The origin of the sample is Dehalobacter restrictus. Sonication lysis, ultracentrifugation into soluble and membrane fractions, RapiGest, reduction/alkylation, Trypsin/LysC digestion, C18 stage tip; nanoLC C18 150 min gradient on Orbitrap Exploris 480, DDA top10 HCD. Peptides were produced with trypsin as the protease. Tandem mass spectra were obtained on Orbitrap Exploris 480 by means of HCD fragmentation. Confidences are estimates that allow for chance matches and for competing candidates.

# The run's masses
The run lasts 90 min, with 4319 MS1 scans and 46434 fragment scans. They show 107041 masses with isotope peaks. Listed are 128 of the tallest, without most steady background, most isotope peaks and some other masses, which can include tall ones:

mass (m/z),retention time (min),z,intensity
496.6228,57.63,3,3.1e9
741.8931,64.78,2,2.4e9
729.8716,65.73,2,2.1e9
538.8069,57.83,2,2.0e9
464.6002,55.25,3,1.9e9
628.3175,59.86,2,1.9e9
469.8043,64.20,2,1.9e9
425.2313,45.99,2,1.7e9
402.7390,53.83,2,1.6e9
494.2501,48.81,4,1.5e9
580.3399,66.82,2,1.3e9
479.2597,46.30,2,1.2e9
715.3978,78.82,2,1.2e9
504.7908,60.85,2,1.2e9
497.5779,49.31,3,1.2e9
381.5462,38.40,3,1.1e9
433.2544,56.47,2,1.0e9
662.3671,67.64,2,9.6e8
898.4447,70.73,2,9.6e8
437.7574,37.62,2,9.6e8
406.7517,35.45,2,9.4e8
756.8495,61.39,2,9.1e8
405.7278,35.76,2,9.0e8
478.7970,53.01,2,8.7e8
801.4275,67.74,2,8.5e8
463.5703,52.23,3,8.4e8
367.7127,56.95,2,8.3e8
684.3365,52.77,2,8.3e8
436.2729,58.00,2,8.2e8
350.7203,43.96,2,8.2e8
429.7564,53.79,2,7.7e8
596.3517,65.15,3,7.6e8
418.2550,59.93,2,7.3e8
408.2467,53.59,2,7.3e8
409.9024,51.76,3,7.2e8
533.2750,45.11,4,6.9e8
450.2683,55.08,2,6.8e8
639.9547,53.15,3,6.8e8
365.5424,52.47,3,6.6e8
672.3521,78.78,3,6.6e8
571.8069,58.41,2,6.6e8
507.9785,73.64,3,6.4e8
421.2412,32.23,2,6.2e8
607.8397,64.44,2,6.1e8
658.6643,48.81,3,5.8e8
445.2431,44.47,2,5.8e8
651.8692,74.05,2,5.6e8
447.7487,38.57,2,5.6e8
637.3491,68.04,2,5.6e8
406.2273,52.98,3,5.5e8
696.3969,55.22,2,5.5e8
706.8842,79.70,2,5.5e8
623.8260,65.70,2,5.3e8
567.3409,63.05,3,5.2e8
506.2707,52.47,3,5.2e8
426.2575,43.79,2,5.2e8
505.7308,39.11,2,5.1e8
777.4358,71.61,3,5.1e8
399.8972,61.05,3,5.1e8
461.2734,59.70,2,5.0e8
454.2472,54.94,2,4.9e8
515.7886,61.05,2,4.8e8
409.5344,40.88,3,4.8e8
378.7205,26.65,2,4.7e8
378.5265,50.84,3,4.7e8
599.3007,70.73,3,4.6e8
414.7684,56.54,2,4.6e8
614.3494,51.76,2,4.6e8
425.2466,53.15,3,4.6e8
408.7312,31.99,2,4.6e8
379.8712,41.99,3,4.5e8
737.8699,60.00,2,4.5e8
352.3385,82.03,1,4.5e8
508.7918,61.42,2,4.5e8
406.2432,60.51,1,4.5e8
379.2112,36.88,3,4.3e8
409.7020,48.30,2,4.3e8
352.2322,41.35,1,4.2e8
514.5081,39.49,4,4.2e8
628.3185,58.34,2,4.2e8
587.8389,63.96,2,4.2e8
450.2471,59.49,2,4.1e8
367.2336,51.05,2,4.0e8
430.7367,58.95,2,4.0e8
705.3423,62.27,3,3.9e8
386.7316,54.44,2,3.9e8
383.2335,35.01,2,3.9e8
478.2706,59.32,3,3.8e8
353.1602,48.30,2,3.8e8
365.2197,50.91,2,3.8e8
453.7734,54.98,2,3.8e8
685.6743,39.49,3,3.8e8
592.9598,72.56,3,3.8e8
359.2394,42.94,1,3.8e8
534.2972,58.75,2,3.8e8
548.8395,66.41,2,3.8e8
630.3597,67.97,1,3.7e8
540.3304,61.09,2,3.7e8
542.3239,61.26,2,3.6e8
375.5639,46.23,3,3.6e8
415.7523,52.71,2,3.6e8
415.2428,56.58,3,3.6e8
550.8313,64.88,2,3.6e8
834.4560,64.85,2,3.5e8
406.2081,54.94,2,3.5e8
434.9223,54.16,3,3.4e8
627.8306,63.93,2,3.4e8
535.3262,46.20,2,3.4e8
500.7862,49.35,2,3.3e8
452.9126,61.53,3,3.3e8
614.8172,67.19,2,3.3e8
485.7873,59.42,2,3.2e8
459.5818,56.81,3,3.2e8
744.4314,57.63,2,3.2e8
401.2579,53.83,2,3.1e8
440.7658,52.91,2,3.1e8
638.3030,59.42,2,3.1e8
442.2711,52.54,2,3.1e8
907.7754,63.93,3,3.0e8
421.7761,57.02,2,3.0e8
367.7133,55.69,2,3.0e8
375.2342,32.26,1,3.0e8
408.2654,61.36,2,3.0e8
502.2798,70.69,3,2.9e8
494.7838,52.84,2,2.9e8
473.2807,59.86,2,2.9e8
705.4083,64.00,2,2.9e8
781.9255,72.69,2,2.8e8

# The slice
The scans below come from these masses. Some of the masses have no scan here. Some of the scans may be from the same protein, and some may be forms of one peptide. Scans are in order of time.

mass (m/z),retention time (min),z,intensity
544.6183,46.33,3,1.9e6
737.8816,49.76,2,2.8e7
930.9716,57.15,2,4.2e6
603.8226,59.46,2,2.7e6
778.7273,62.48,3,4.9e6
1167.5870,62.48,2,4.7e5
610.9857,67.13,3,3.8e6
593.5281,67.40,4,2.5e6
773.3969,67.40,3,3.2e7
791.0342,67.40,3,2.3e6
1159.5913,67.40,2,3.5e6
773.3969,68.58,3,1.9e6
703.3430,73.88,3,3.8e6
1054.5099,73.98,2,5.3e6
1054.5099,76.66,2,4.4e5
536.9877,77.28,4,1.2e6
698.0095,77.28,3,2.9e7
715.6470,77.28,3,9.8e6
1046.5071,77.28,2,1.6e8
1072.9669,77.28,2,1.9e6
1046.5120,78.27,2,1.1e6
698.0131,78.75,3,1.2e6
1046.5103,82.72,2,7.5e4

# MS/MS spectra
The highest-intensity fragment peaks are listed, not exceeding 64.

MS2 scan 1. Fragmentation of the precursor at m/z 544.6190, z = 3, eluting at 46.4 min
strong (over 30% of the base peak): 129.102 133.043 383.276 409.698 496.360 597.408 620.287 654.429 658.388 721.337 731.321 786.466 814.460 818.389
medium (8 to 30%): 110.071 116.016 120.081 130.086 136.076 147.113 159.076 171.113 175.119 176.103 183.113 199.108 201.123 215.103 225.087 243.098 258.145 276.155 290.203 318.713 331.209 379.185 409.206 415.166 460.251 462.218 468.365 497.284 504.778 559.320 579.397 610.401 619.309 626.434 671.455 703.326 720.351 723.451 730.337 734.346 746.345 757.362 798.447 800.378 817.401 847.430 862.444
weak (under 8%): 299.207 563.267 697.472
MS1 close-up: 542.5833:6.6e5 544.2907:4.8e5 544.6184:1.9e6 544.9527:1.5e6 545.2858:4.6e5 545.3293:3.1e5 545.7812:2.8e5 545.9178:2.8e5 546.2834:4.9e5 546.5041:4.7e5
Likeliest peptide: RILITGC[Carbamidomethyl]PTGTGQ[Deamidated]EK
Confidence: 98%
Next best: none in contention
From: 2-hydroxyacyl-CoA dehydratase (GQ588_12615, A0A857DJ96)
Explained peaks: 129.102: y1-H2O; 130.086: y1-NH3; 133.043: imm(C(cam)); 147.113: y1; 159.076: internal-TG; 171.113: internal-PT-CO; 199.108: internal-PT; 258.145: y2-H2O; 276.155: y2; 290.203: b5-H2O++; 299.207: b5++; 318.713: b6-H2O++; 383.276: b3; 409.698: y8++; 462.218: y4; 468.365: a4; 496.360: b4; 563.267: y5; 579.397: b5-H2O; 597.408: b5; 620.287: y6; 626.434: a6; 654.429: b6; 703.326: y7-H2O; 721.337: y7; 786.466: a7; 800.378: y8-H2O; 814.460: b7; 818.389: y8

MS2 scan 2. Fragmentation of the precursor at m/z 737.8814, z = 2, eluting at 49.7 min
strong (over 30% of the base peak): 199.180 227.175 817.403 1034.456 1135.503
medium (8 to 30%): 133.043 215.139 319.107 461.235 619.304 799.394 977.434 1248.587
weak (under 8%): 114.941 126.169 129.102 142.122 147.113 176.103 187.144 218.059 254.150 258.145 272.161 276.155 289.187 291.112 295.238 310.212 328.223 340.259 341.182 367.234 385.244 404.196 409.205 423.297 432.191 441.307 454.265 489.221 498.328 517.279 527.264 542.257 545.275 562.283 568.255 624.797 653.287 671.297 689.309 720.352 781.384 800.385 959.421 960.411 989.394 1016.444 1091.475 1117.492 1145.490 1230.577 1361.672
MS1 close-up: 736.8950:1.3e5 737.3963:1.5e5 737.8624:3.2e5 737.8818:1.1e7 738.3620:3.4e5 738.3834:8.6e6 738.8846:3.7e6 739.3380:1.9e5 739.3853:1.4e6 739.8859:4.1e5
Likeliest peptide: ILITGC[Carbamidomethyl]PTGTGQEK
Confidence: 99%
Next best: none in contention
From: 2-hydroxyacyl-CoA dehydratase (GQ588_12615, A0A857DJ96)
Explained peaks: 129.102: y1-H2O; 133.043: imm(C(cam)); 147.113: y1; 187.144: internal-IT-CO; 199.180: a2; 215.139: internal-IT; 218.059: internal-GC[Carbamidomethyl]; 227.175: b2; 254.150: internal-ITG-H2O; 258.145: y2-H2O; 272.161: internal-ITG; 276.155: y2; 310.212: internal-LIT-H2O; 319.107: internal-TGC[Carbamidomethyl]; 328.223: internal-LIT; 340.259: b3; 385.244: internal-LITG; 409.205: y8++; 423.297: b4-H2O; 432.191: internal-ITGC[Carbamidomethyl]; 441.307: b4; 461.235: y4; 489.221: y9++; 498.328: b5; 542.257: internal-PTGTGQ; 562.283: y5; 568.255: y11++; 619.304: y6; 624.797: y12++; 720.352: y7; 799.394: y8-H2O; 800.385: y8-NH3; 817.403: y8; 959.421: y9-H2O; 960.411: y9-NH3; 977.434: y9; 1016.444: y10-H2O; 1034.456: y10; 1117.492: y11-H2O; 1135.503: y11; 1230.577: y12-H2O; 1248.587: y12; 1361.672: y13

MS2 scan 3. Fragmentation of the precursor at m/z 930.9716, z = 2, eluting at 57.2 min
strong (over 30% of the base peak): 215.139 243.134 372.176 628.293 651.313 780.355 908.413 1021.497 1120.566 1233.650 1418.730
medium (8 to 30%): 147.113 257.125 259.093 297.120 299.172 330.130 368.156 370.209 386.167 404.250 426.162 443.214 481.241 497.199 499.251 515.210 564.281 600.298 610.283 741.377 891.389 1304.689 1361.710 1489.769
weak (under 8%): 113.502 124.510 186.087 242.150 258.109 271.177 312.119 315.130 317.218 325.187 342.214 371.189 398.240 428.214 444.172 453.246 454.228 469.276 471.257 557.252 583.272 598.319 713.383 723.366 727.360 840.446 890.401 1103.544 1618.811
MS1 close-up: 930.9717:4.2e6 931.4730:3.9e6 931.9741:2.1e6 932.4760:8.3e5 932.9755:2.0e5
Likeliest peptide: IEEAGGAIVLQESC[Carbamidomethyl]SGIK
Confidence: 99%
Next best: none in contention
From: 2-hydroxyacyl-CoA dehydratase (GQ588_12615, A0A857DJ96)
Explained peaks: 147.113: y1; 186.087: internal-AGG; 215.139: a2; 242.150: internal-LQ; 243.134: b2; 257.125: internal-AGGA; 258.109: internal-QE; 259.093: internal-EE; 299.172: internal-GGAI; 312.119: internal-EEA-H2O; 315.130: internal-EAGG; 317.218: y3; 330.130: internal-EEA; 372.176: b3; 404.250: y4; 443.214: b4; 557.252: b6; 564.281: y5; 600.298: a7; 610.283: b7-H2O; 628.293: b7; 651.313: y6; 713.383: a8; 723.366: b8-H2O; 741.377: b8; 780.355: y7; 840.446: b9; 890.401: y8-H2O; 891.389: y8-NH3; 908.413: y8; 1021.497: y9; 1103.544: y10-NH3; 1120.566: y10; 1233.650: y11; 1304.689: y12; 1361.710: y13; 1418.730: y14; 1489.769: y15; 1618.811: y16

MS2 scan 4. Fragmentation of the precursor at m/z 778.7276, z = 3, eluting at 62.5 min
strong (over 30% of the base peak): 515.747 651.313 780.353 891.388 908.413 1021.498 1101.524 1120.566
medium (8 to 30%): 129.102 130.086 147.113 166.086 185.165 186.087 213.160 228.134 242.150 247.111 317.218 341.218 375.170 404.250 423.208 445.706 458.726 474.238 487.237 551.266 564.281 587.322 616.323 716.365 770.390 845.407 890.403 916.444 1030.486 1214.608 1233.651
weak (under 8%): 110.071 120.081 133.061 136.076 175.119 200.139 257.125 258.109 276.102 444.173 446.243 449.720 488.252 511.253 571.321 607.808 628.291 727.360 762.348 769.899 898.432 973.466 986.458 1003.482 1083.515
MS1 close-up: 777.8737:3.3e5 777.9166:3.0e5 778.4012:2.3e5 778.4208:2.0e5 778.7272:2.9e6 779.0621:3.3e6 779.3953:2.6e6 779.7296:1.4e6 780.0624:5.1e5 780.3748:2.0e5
Relative to scan 3, this peptide measures about 473.23 Da heavier. The peaks in common include scan 3's y4, y5, y6, y7, y8, y9, y10 and y11. Shifted by that mass: scan 3's b2 to 716.365 (b6 here), b3 to 845.407 (b7 here), b4 to 916.444 (b8 here), b6 to 1030.486 (b10 here), b7 to 1101.524 (b11 here).
Likeliest peptide: VM[Oxidation]QVIEEAGGAIVLQESC[Carbamidomethyl]SGIK
Confidence: 99%
Next best: none in contention
From: 2-hydroxyacyl-CoA dehydratase (GQ588_12615, A0A857DJ96)
Explained peaks: 129.102: y1-H2O; 130.086: y1-NH3; 147.113: y1; 185.165: internal-VI-CO; 186.087: internal-AGG; 200.139: internal-QV-CO; 213.160: internal-VI; 228.134: internal-QV; 242.150: internal-LQ; 247.111: b2; 257.125: internal-AGGA; 258.109: internal-QE; 276.102: internal-M[Oxidation]Q; 317.218: y3; 341.218: internal-QVI; 375.170: b3; 404.250: y4; 445.706: y8-H2O++; 446.243: a4; 474.238: b4; 488.252: internal-M[Oxidation]QVI; 511.253: y9++; 564.281: y5; 587.322: b5; 651.313: y6; 716.365: b6; 762.348: y7-H2O; 780.353: y7; 845.407: b7; 890.403: y8-H2O; 891.388: y8-NH3; 898.432: b8-H2O; 908.413: y8; 916.444: b8; 973.466: b9; 1003.482: y9-H2O; 1021.498: y9; 1030.486: b10; 1083.515: b11-H2O; 1101.524: b11; 1120.566: y10; 1214.608: b12; 1233.651: y11

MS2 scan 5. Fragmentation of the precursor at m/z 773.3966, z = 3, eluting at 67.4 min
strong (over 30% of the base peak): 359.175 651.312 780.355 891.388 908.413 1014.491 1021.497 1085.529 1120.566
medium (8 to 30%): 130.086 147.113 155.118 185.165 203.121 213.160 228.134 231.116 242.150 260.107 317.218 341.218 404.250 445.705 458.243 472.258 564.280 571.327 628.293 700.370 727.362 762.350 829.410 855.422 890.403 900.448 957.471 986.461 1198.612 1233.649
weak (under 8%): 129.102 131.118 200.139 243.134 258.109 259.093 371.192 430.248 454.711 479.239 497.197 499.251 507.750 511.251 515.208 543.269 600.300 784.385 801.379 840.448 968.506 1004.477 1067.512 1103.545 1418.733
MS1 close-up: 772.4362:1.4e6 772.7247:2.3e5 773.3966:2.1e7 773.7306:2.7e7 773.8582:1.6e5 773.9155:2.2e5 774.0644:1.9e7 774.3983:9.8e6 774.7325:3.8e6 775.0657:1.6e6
Compared with scan 4, this peptide measures about 15.99 Da lighter. Recurring here: that scan's y5, y6, y7, y8, y9, y9++, y10 and y11. Moved by the same mass: that scan's b2 to 231.116, b3 to 359.175, b4 to 458.243, b5 to 571.327, b6 to 700.370.
Likeliest peptide: VMQVIEEAGGAIVLQESC[Carbamidomethyl]SGIK
Confidence: 99%
Next best: none in contention
From: 2-hydroxyacyl-CoA dehydratase (GQ588_12615, A0A857DJ96)
Explained peaks: 129.102: y1-H2O; 130.086: y1-NH3; 147.113: y1; 185.165: internal-VI-CO; 200.139: internal-QV-CO; 203.121: a2; 213.160: internal-VI; 228.134: internal-QV; 231.116: b2; 242.150: internal-LQ; 243.134: internal-IE; 258.109: internal-QE; 259.093: internal-EE; 260.107: internal-MQ; 317.218: y3; 341.218: internal-QVI; 359.175: b3; 371.192: internal-LQE; 404.250: y4; 430.248: a4; 445.705: y8-H2O++; 454.711: y8++; 458.243: b4; 472.258: internal-MQVI; 511.251: y9++; 564.280: y5; 571.327: b5; 651.312: y6; 700.370: b6; 762.350: y7-H2O; 780.355: y7; 829.410: b7; 890.403: y8-H2O; 891.388: y8-NH3; 900.448: b8; 908.413: y8; 957.471: b9; 1004.477: y9-NH3; 1014.491: b10; 1021.497: y9; 1067.512: b11-H2O; 1085.529: b11; 1103.545: y10-NH3; 1120.566: y10; 1198.612: b12; 1233.649: y11; 1418.733: y14

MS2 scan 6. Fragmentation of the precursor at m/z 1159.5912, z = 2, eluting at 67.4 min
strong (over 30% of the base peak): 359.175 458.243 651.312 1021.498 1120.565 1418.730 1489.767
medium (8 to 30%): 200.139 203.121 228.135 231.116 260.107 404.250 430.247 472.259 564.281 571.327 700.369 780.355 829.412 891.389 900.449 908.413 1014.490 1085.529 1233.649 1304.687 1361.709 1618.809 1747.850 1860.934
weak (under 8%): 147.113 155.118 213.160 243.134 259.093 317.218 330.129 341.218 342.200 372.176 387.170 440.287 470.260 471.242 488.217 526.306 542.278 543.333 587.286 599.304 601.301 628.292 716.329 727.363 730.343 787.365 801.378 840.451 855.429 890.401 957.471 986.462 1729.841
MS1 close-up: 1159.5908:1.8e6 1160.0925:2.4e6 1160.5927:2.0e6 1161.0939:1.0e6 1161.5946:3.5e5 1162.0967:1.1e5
Same neutral mass as scan 5, in a different charge state and at about the same time. Recurring here: that scan's y5, y6, y7, y8, y9, y10, y11 and y14.
Likeliest peptide: VMQVIEEAGGAIVLQESC[Carbamidomethyl]SGIK
Confidence: 99%
Next best: none in contention
From: 2-hydroxyacyl-CoA dehydratase (GQ588_12615, A0A857DJ96)
Explained peaks: 147.113: y1; 200.139: internal-QV-CO; 203.121: a2; 213.160: internal-VI; 228.135: internal-QV; 231.116: b2; 243.134: internal-IE; 259.093: internal-EE; 260.107: internal-MQ; 317.218: y3; 330.129: internal-EEA; 341.218: internal-QVI; 342.200: internal-VIE; 359.175: b3; 372.176: internal-IEE; 404.250: y4; 430.247: a4; 458.243: b4; 470.260: internal-QVIE; 471.242: internal-VIEE; 472.259: internal-MQVI; 543.333: a5; 564.281: y5; 571.327: b5; 651.312: y6; 700.369: b6; 780.355: y7; 829.412: b7; 890.401: y8-H2O; 891.389: y8-NH3; 900.449: b8; 908.413: y8; 957.471: b9; 1014.490: b10; 1021.498: y9; 1085.529: b11; 1120.565: y10; 1233.649: y11; 1304.687: y12; 1361.709: y13; 1418.730: y14; 1489.767: y15; 1618.809: y16; 1729.841: y17-H2O; 1747.850: y17; 1860.934: y18

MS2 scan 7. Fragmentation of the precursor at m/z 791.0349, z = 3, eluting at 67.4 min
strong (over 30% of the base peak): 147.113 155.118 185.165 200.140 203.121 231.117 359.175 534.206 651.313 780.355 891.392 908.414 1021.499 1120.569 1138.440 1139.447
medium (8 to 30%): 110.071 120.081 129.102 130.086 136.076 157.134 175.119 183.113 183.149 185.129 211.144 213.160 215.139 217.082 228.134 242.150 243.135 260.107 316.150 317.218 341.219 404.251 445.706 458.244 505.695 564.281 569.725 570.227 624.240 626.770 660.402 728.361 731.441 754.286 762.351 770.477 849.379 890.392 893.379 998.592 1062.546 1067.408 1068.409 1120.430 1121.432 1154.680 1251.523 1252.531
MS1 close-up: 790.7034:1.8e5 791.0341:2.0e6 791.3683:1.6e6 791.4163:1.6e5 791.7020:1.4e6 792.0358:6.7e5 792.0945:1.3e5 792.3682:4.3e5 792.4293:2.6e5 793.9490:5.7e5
Compared with scan 5, the neutral mass is about 52.91 Da heavier. The peaks in common include that scan's y3, y4, y5, y6, y7, y8, y9 and y10. Shifted by that mass: scan 5's b10 to 1067.408, b11 to 1138.440, b12 to 1251.523.
Likeliest peptide: VMQVIEEAGGAIVLQESC[Carbamidomethyl]SGIK with an iron(III) ion in place of three protons (+52.911 Da) (unlocalised)
Confidence: 90%
Next best: none in contention
From: 2-hydroxyacyl-CoA dehydratase (GQ588_12615, A0A857DJ96)
Explained peaks: 129.102: y1-H2O; 130.086: y1-NH3; 147.113: y1; 157.134: internal-AI-CO; 185.129: internal-AI; 185.165: internal-VI-CO; 200.140: internal-QV-CO; 203.121: a2; 213.160: internal-VI; 217.082: internal-ES; 228.134: internal-QV; 231.117: b2; 242.150: internal-LQ; 260.107: internal-MQ; 317.218: y3; 341.219: internal-QVI; 359.175: b3; 404.251: y4; 445.706: y8-H2O++; 458.244: b4; 564.281: y5; 651.313: y6; 762.351: y7-H2O; 780.355: y7; 891.392: y8-NH3; 908.414: y8; 1021.499: y9; 1067.408: b10; 1068.409: b10 iso1; 1120.430: b11-H2O; 1120.569: y10; 1121.432: b11-H2O iso1; 1138.440: b11; 1251.523: b12

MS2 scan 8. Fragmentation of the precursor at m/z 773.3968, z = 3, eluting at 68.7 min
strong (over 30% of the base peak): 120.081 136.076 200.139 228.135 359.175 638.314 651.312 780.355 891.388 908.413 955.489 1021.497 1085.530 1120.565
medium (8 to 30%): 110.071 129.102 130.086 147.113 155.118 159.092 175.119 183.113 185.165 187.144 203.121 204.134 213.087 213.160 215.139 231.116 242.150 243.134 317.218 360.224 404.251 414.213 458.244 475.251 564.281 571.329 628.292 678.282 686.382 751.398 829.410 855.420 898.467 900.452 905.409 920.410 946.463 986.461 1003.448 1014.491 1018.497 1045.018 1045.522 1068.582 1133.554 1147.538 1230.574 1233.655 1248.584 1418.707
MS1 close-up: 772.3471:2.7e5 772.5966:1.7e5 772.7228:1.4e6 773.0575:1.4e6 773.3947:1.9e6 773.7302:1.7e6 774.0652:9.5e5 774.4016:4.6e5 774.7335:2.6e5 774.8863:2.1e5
The same precursor as scan 5. Shared peaks include that scan's y4, y5, y6, y7, y8, y9, y10 and y11.
Likeliest peptide: VMQVIEEAGGAIVLQESC[Carbamidomethyl]SGIK
Confidence: 99%
Next best: none in contention
From: 2-hydroxyacyl-CoA dehydratase (GQ588_12615, A0A857DJ96)
Explained peaks: 129.102: y1-H2O; 130.086: y1-NH3; 147.113: y1; 185.165: internal-VI-CO; 200.139: internal-QV-CO; 203.121: a2; 213.160: internal-VI; 215.139: internal-IE-CO; 228.135: internal-QV; 231.116: b2; 242.150: internal-LQ; 243.134: internal-IE; 317.218: y3; 359.175: b3; 404.251: y4; 458.244: b4; 564.281: y5; 571.329: b5; 651.312: y6; 780.355: y7; 829.410: b7; 891.388: y8-NH3; 900.452: b8; 908.413: y8; 1014.491: b10; 1021.497: y9; 1085.530: b11; 1120.565: y10; 1233.655: y11

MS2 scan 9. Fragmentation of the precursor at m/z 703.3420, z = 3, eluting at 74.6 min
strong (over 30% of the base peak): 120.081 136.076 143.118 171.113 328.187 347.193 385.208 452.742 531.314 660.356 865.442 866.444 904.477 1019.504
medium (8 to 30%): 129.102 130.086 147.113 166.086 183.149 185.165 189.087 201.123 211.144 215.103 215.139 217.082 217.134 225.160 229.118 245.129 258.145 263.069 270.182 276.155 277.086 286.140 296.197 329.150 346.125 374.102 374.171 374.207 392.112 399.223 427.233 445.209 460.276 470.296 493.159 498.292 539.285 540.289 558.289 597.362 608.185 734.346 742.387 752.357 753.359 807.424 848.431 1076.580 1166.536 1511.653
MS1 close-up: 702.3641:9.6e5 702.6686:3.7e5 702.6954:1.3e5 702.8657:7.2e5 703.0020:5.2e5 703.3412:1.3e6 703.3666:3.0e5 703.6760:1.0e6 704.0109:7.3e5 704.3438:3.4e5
Likeliest peptide: GLVDLVSEEM[Oxidation]DPFEALAEK
Confidence: 99%
Next best: none in contention
From: 2-hydroxyacyl-CoA dehydratase (GQ588_12615, A0A857DJ96)
Explained peaks: 120.081: imm(F); 129.102: y1-H2O; 130.086: y1-NH3; 143.118: a2; 147.113: y1; 171.113: b2; 189.087: internal-SE-CO; 201.123: internal-DL-CO; 215.103: internal-VD; 217.082: internal-SE; 217.134: internal-PF-CO; 229.118: internal-DL; 245.129: internal-PF; 258.145: y2-H2O; 263.069: internal-M[Oxidation]D; 270.182: b3; 276.155: y2; 277.086: internal-EM[Oxidation]; 328.187: internal-LVD; 346.125: internal-SEE; 347.193: y3; 374.102: internal-EM[Oxidation]D-H2O; 374.171: internal-PFE; 385.208: b4; 392.112: internal-EM[Oxidation]D; 445.209: internal-PFEA; 452.742: y8++; 460.276: y4; 470.296: a5; 493.159: internal-SEEM[Oxidation]; 498.292: b5; 531.314: y5; 558.289: internal-PFEAL; 597.362: b6; 660.356: y6; 807.424: y7; 904.477: y8; 1019.504: y9; 1166.536: y10; 1511.653: y13

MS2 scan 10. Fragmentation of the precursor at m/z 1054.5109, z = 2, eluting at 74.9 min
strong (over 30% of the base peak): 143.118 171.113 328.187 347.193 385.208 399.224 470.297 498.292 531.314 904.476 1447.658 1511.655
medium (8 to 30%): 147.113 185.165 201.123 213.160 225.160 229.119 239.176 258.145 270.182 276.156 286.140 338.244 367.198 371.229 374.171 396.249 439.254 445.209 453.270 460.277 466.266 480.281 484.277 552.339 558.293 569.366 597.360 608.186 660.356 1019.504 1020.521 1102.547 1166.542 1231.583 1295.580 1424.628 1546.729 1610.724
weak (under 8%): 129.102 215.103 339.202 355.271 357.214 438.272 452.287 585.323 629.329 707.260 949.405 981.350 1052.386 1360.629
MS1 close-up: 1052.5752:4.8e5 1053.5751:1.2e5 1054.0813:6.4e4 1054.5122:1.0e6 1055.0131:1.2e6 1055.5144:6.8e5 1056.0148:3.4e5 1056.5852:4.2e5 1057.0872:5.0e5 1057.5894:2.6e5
The same neutral mass as scan 9, in a different charge state and at about the same time. Shared peaks include that scan's y3, y4, y5, y6, y8, y9, y10 and y13.
Likeliest peptide: GLVDLVSEEM[Oxidation]DPFEALAEK
Confidence: 99%
Next best: none in contention
From: 2-hydroxyacyl-CoA dehydratase (GQ588_12615, A0A857DJ96)
Explained peaks: 129.102: y1-H2O; 143.118: a2; 147.113: y1; 171.113: b2; 185.165: internal-LV-CO; 201.123: internal-DL-CO; 213.160: internal-LV; 215.103: internal-VD; 229.119: internal-DL; 258.145: y2-H2O; 270.182: b3; 276.156: y2; 328.187: internal-LVD; 347.193: y3; 357.214: a4; 367.198: b4-H2O; 374.171: internal-PFE; 385.208: b4; 445.209: internal-PFEA; 460.277: y4; 470.297: a5; 480.281: b5-H2O; 498.292: b5; 531.314: y5; 558.293: internal-PFEAL; 569.366: a6; 597.360: b6; 629.329: internal-PFEALA; 660.356: y6; 904.476: y8; 1019.504: y9; 1102.547: y10-CH4SO; 1166.542: y10; 1231.583: y11-CH4SO; 1295.580: y11; 1360.629: y12-CH4SO; 1424.628: y12; 1447.658: y13-CH4SO; 1511.655: y13; 1546.729: y14-CH4SO; 1610.724: y14

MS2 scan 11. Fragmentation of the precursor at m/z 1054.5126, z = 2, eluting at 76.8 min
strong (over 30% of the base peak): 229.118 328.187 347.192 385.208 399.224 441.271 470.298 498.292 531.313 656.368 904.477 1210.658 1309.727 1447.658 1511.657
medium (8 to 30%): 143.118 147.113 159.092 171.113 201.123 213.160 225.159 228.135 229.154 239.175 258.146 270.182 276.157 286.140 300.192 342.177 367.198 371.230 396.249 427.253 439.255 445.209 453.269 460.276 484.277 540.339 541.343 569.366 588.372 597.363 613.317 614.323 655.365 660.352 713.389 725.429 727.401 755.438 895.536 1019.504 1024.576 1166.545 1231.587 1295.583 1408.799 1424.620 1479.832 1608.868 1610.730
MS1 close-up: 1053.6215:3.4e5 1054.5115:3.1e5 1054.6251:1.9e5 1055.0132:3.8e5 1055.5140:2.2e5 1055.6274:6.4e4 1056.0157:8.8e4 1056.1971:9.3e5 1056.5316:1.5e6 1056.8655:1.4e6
Same precursor as scan 10, but 2 min later. Recurring here: that scan's y6, y8, y9, y10, y11, y12, y13 and y14.
Likeliest peptide: GLVDLVSEEM[Oxidation]DPFEALAEK
Confidence: 99%
Next best: none in contention
From: 2-hydroxyacyl-CoA dehydratase (GQ588_12615, A0A857DJ96)
Explained peaks: 143.118: a2; 147.113: y1; 171.113: b2; 201.123: internal-DL-CO; 213.160: internal-LV; 229.118: internal-DL; 258.146: y2-H2O; 270.182: b3; 276.157: y2; 300.192: internal-LVS; 328.187: internal-LVD; 347.192: y3; 367.198: b4-H2O; 385.208: b4; 427.253: internal-VDLV; 441.271: internal-LVDL; 445.209: internal-PFEA; 460.276: y4; 470.298: a5; 498.292: b5; 531.313: y5; 569.366: a6; 597.363: b6; 660.352: y6; 904.477: y8; 1019.504: y9; 1166.545: y10; 1231.587: y11-CH4SO; 1295.583: y11; 1424.620: y12; 1447.658: y13-CH4SO; 1511.657: y13; 1610.730: y14

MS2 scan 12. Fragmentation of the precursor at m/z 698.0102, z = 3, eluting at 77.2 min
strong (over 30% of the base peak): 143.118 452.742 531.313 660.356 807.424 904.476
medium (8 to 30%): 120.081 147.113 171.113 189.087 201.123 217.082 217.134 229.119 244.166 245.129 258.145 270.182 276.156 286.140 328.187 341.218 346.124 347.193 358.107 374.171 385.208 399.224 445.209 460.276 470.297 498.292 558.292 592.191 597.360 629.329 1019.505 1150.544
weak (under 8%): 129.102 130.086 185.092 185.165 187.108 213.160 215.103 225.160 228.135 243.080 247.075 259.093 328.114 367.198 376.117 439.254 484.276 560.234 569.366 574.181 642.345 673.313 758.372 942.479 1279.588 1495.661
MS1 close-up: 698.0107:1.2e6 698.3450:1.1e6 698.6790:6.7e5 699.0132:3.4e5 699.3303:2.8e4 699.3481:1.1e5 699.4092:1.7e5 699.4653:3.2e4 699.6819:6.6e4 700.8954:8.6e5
Relative to scan 9, the neutral mass is about 16.00 Da lighter. The peaks in common include scan 9's y3, y4, y5, y6, y7, y8, y8++ and y9. Moved by the same mass: scan 9's y10 to 1150.544, y13 to 1495.661.
Likeliest peptide: GLVDLVSEEMDPFEALAEK
Confidence: 99%
Next best: none in contention
From: 2-hydroxyacyl-CoA dehydratase (GQ588_12615, A0A857DJ96)
Explained peaks: 120.081: imm(F); 129.102: y1-H2O; 130.086: y1-NH3; 143.118: a2; 147.113: y1; 171.113: b2; 185.165: internal-LV-CO; 187.108: internal-VS; 189.087: internal-SE-CO; 201.123: internal-DL-CO; 213.160: internal-LV; 215.103: internal-VD; 217.082: internal-SE; 217.134: internal-PF-CO; 229.119: internal-DL; 245.129: internal-PF; 247.075: internal-MD; 258.145: y2-H2O; 259.093: internal-EE; 270.182: b3; 276.156: y2; 328.114: internal-SEE-H2O; 328.187: internal-LVD; 346.124: internal-SEE; 347.193: y3; 358.107: internal-EMD-H2O; 367.198: b4-H2O; 374.171: internal-PFE; 376.117: internal-EMD; 385.208: b4; 445.209: internal-PFEA; 452.742: y8++; 460.276: y4; 470.297: a5; 498.292: b5; 531.313: y5; 558.292: internal-PFEAL; 569.366: a6; 597.360: b6; 629.329: internal-PFEALA; 642.345: y6-H2O; 660.356: y6; 807.424: y7; 904.476: y8; 942.479: b9; 1019.505: y9; 1150.544: y10; 1279.588: y11; 1495.661: y13

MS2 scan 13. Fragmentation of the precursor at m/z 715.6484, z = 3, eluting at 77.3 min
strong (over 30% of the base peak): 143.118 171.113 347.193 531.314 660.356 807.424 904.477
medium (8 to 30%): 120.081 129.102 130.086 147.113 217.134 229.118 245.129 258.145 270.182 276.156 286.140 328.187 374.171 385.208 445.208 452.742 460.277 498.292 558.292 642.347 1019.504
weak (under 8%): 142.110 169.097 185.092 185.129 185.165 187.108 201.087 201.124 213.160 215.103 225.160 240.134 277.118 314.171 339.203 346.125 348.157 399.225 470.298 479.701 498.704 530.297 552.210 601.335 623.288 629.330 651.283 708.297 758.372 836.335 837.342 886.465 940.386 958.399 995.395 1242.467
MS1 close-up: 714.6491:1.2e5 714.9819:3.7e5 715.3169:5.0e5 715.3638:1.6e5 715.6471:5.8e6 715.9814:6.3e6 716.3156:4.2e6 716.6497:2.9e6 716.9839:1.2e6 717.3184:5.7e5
Relative to scan 12, this peptide measures about 52.91 Da heavier. The peaks in common include scan 12's y3, y4, y5, y6, y7, y8, y8++ and y9. Shifted by that mass: scan 12's b9 to 995.395.
Likeliest peptide: GLVDLVSEEMDPFEALAEK plus an iron(III) ion in place of three protons (+52.911 Da), site not determined
Confidence: 90%
Next best: none in contention
From: 2-hydroxyacyl-CoA dehydratase (GQ588_12615, A0A857DJ96)
Explained peaks: 120.081: imm(F); 129.102: y1-H2O; 130.086: y1-NH3; 143.118: a2; 147.113: y1; 169.097: internal-VS-H2O; 171.113: b2; 185.129: internal-AL; 185.165: internal-LV-CO; 187.108: internal-VS; 201.087: internal-EA; 201.124: internal-DL-CO; 213.160: internal-LV; 215.103: internal-VD; 217.134: internal-PF-CO; 229.118: internal-DL; 245.129: internal-PF; 258.145: y2-H2O; 270.182: b3; 276.156: y2; 277.118: internal-FE; 314.171: internal-EAL; 328.187: internal-LVD; 347.193: y3; 348.157: internal-FEA; 374.171: internal-PFE; 385.208: b4; 445.208: internal-PFEA; 452.742: y8++; 460.277: y4; 470.298: a5; 498.292: b5; 531.314: y5; 558.292: internal-PFEAL; 629.330: internal-PFEALA; 642.347: y6-H2O; 660.356: y6; 807.424: y7; 886.465: y8-H2O; 904.477: y8; 995.395: b9; 1019.504: y9

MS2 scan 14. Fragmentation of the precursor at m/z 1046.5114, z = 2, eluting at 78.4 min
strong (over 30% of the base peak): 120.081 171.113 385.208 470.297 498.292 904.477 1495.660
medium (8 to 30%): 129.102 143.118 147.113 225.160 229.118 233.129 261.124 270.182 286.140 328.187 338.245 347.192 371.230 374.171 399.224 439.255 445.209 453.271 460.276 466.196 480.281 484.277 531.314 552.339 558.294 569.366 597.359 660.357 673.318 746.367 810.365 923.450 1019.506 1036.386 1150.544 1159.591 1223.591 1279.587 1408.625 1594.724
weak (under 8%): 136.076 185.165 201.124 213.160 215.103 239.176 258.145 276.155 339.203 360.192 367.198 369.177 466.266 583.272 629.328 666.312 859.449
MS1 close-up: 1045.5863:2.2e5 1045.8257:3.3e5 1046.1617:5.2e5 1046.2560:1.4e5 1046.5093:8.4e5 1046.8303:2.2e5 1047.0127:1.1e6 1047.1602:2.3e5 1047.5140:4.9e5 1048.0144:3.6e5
Same neutral mass as scan 12, in a different charge state. The peaks in common include scan 12's y4, y5, y6, y8, y9, y10, y11 and y13.
Likeliest peptide: GLVDLVSEEMDPFEALAEK
Confidence: 99%
Next best: none in contention
From: 2-hydroxyacyl-CoA dehydratase (GQ588_12615, A0A857DJ96)
Explained peaks: 120.081: imm(F); 129.102: y1-H2O; 143.118: a2; 147.113: y1; 171.113: b2; 185.165: internal-LV-CO; 201.124: internal-DL-CO; 213.160: internal-LV; 215.103: internal-VD; 229.118: internal-DL; 258.145: y2-H2O; 270.182: b3; 276.155: y2; 328.187: internal-LVD; 347.192: y3; 367.198: b4-H2O; 374.171: internal-PFE; 385.208: b4; 445.209: internal-PFEA; 460.276: y4; 470.297: a5; 480.281: b5-H2O; 498.292: b5; 531.314: y5; 558.294: internal-PFEAL; 569.366: a6; 597.359: b6; 629.328: internal-PFEALA; 660.357: y6; 904.477: y8; 1019.506: y9; 1150.544: y10; 1279.587: y11; 1408.625: y12; 1495.660: y13; 1594.724: y14

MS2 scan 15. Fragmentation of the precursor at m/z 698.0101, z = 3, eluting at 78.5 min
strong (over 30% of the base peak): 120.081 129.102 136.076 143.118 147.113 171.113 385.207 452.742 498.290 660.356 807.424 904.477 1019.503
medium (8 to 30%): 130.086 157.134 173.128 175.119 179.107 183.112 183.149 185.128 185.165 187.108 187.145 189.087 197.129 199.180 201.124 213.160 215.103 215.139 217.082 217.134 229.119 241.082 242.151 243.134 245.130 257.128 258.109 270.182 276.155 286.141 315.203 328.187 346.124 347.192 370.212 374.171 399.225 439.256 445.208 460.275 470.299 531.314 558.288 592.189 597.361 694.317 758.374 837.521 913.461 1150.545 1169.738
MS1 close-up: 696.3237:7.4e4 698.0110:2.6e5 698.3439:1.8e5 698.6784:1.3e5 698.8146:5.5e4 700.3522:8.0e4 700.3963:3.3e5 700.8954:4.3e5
Same neutral mass as scan 14, in a different charge state and at about the same time. Shared peaks include scan 14's y2, y3, y4, y5, y6, y8, y9 and y10.
Likeliest peptide: GLVDLVSEEMDPFEALAEK
Confidence: 99%
Next best: none in contention
From: 2-hydroxyacyl-CoA dehydratase (GQ588_12615, A0A857DJ96)
Explained peaks: 120.081: imm(F); 129.102: y1-H2O; 130.086: y1-NH3; 143.118: a2; 147.113: y1; 157.134: internal-AL-CO; 171.113: b2; 185.128: internal-AL; 185.165: internal-LV-CO; 187.108: internal-VS; 189.087: internal-SE-CO; 201.124: internal-DL-CO; 213.160: internal-LV; 215.103: internal-VD; 217.082: internal-SE; 217.134: internal-PF-CO; 229.119: internal-DL; 245.130: internal-PF; 270.182: b3; 276.155: y2; 328.187: internal-LVD; 346.124: internal-SEE; 347.192: y3; 374.171: internal-PFE; 385.207: b4; 445.208: internal-PFEA; 452.742: y8++; 460.275: y4; 470.299: a5; 498.290: b5; 531.314: y5; 558.288: internal-PFEAL; 597.361: b6; 660.356: y6; 807.424: y7; 904.477: y8; 1019.503: y9; 1150.545: y10

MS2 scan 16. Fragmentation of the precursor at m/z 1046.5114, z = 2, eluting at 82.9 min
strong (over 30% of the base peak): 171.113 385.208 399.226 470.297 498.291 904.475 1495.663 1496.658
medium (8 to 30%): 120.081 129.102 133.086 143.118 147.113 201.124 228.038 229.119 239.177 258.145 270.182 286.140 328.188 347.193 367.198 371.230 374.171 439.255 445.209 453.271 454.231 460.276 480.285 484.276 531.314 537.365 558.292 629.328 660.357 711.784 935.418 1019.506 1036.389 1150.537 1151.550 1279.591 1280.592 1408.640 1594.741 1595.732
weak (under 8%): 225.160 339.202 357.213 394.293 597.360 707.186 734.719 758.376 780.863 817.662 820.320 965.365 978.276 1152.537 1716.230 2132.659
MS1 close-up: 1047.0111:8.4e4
Same precursor as scan 14, but 4 min later. The peaks in common include scan 14's y6, y8, y9, y10, y11, y12, y13 and y14.
Likeliest peptide: GLVDLVSEEMDPFEALAEK
Confidence: 99%
Next best: none in contention
From: 2-hydroxyacyl-CoA dehydratase (GQ588_12615, A0A857DJ96)
Explained peaks: 120.081: imm(F); 129.102: y1-H2O; 143.118: a2; 147.113: y1; 171.113: b2; 201.124: internal-DL-CO; 229.119: internal-DL; 258.145: y2-H2O; 270.182: b3; 328.188: internal-LVD; 347.193: y3; 357.213: a4; 367.198: b4-H2O; 374.171: internal-PFE; 385.208: b4; 445.209: internal-PFEA; 460.276: y4; 470.297: a5; 480.285: b5-H2O; 498.291: b5; 531.314: y5; 558.292: internal-PFEAL; 597.360: b6; 629.328: internal-PFEALA; 660.357: y6; 904.475: y8; 1019.506: y9; 1150.537: y10; 1279.591: y11; 1408.640: y12; 1495.663: y13; 1496.658: y13 iso1; 1594.741: y14; 1595.732: y14 iso1

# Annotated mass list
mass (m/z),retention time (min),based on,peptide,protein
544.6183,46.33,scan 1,RILITGC[Carbamidomethyl]PTGTGQ[Deamidated]EK,2-hydroxyacyl-CoA dehydratase (A0A857DJ96)
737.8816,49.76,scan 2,ILITGC[Carbamidomethyl]PTGTGQEK,2-hydroxyacyl-CoA dehydratase (A0A857DJ96)
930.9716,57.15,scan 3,IEEAGGAIVLQESC[Carbamidomethyl]SGIK,2-hydroxyacyl-CoA dehydratase (A0A857DJ96)
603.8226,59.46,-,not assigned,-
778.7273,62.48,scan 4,VM[Oxidation]QVIEEAGGAIVLQESC[Carbamidomethyl]SGIK,2-hydroxyacyl-CoA dehydratase (A0A857DJ96)
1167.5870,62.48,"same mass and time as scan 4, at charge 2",VM[Oxidation]QVIEEAGGAIVLQESC[Carbamidomethyl]SGIK,2-hydroxyacyl-CoA dehydratase (A0A857DJ96)
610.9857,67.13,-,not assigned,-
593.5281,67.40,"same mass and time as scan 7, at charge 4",VMQVIEEAGGAIVLQESC[Carbamidomethyl]SGIK with an iron(III) ion in place of three protons (+52.911 Da) (unlocalised),2-hydroxyacyl-CoA dehydratase (A0A857DJ96)
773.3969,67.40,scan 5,VMQVIEEAGGAIVLQESC[Carbamidomethyl]SGIK,2-hydroxyacyl-CoA dehydratase (A0A857DJ96)
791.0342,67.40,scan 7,"VMQVIEEAGGAIVLQESC[Carbamidomethyl]SGIK plus an iron(III) ion in place of three protons (+52.911 Da), site not determined",2-hydroxyacyl-CoA dehydratase (A0A857DJ96)
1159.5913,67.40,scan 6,VMQVIEEAGGAIVLQESC[Carbamidomethyl]SGIK,2-hydroxyacyl-CoA dehydratase (A0A857DJ96)
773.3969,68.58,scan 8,VMQVIEEAGGAIVLQESC[Carbamidomethyl]SGIK,2-hydroxyacyl-CoA dehydratase (A0A857DJ96)
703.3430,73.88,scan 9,GLVDLVSEEM[Oxidation]DPFEALAEK,2-hydroxyacyl-CoA dehydratase (A0A857DJ96)
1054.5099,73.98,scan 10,GLVDLVSEEM[Oxidation]DPFEALAEK,2-hydroxyacyl-CoA dehydratase (A0A857DJ96)
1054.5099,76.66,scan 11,GLVDLVSEEM[Oxidation]DPFEALAEK,2-hydroxyacyl-CoA dehydratase (A0A857DJ96)
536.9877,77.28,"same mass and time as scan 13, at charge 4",GLVDLVSEEMDPFEALAEK with an iron(III) ion in place of three protons (+52.911 Da) (unlocalised),2-hydroxyacyl-CoA dehydratase (A0A857DJ96)
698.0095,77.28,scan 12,GLVDLVSEEMDPFEALAEK,2-hydroxyacyl-CoA dehydratase (A0A857DJ96)
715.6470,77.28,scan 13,GLVDLVSEEMDPFEALAEK + an iron(III) ion in place of three protons (+52.911 Da) (site open),2-hydroxyacyl-CoA dehydratase (A0A857DJ96)
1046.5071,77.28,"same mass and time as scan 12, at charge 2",GLVDLVSEEMDPFEALAEK,2-hydroxyacyl-CoA dehydratase (A0A857DJ96)
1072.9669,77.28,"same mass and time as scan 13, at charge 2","GLVDLVSEEMDPFEALAEK plus an iron(III) ion in place of three protons (+52.911 Da), site not determined",2-hydroxyacyl-CoA dehydratase (A0A857DJ96)
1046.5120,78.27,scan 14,GLVDLVSEEMDPFEALAEK,2-hydroxyacyl-CoA dehydratase (A0A857DJ96)
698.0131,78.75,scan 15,GLVDLVSEEMDPFEALAEK,2-hydroxyacyl-CoA dehydratase (A0A857DJ96)
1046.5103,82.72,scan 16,GLVDLVSEEMDPFEALAEK,2-hydroxyacyl-CoA dehydratase (A0A857DJ96)

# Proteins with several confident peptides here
- Scans 1, 2, 3, 4, 5, 6, 7, 8, 9, 10, 11, 12, 13, 14, 15 and 16: 5 peptides of 2-hydroxyacyl-CoA dehydratase (GQ588_12615, A0A857DJ96). These scans cover residues 238-293 of its 380 residues.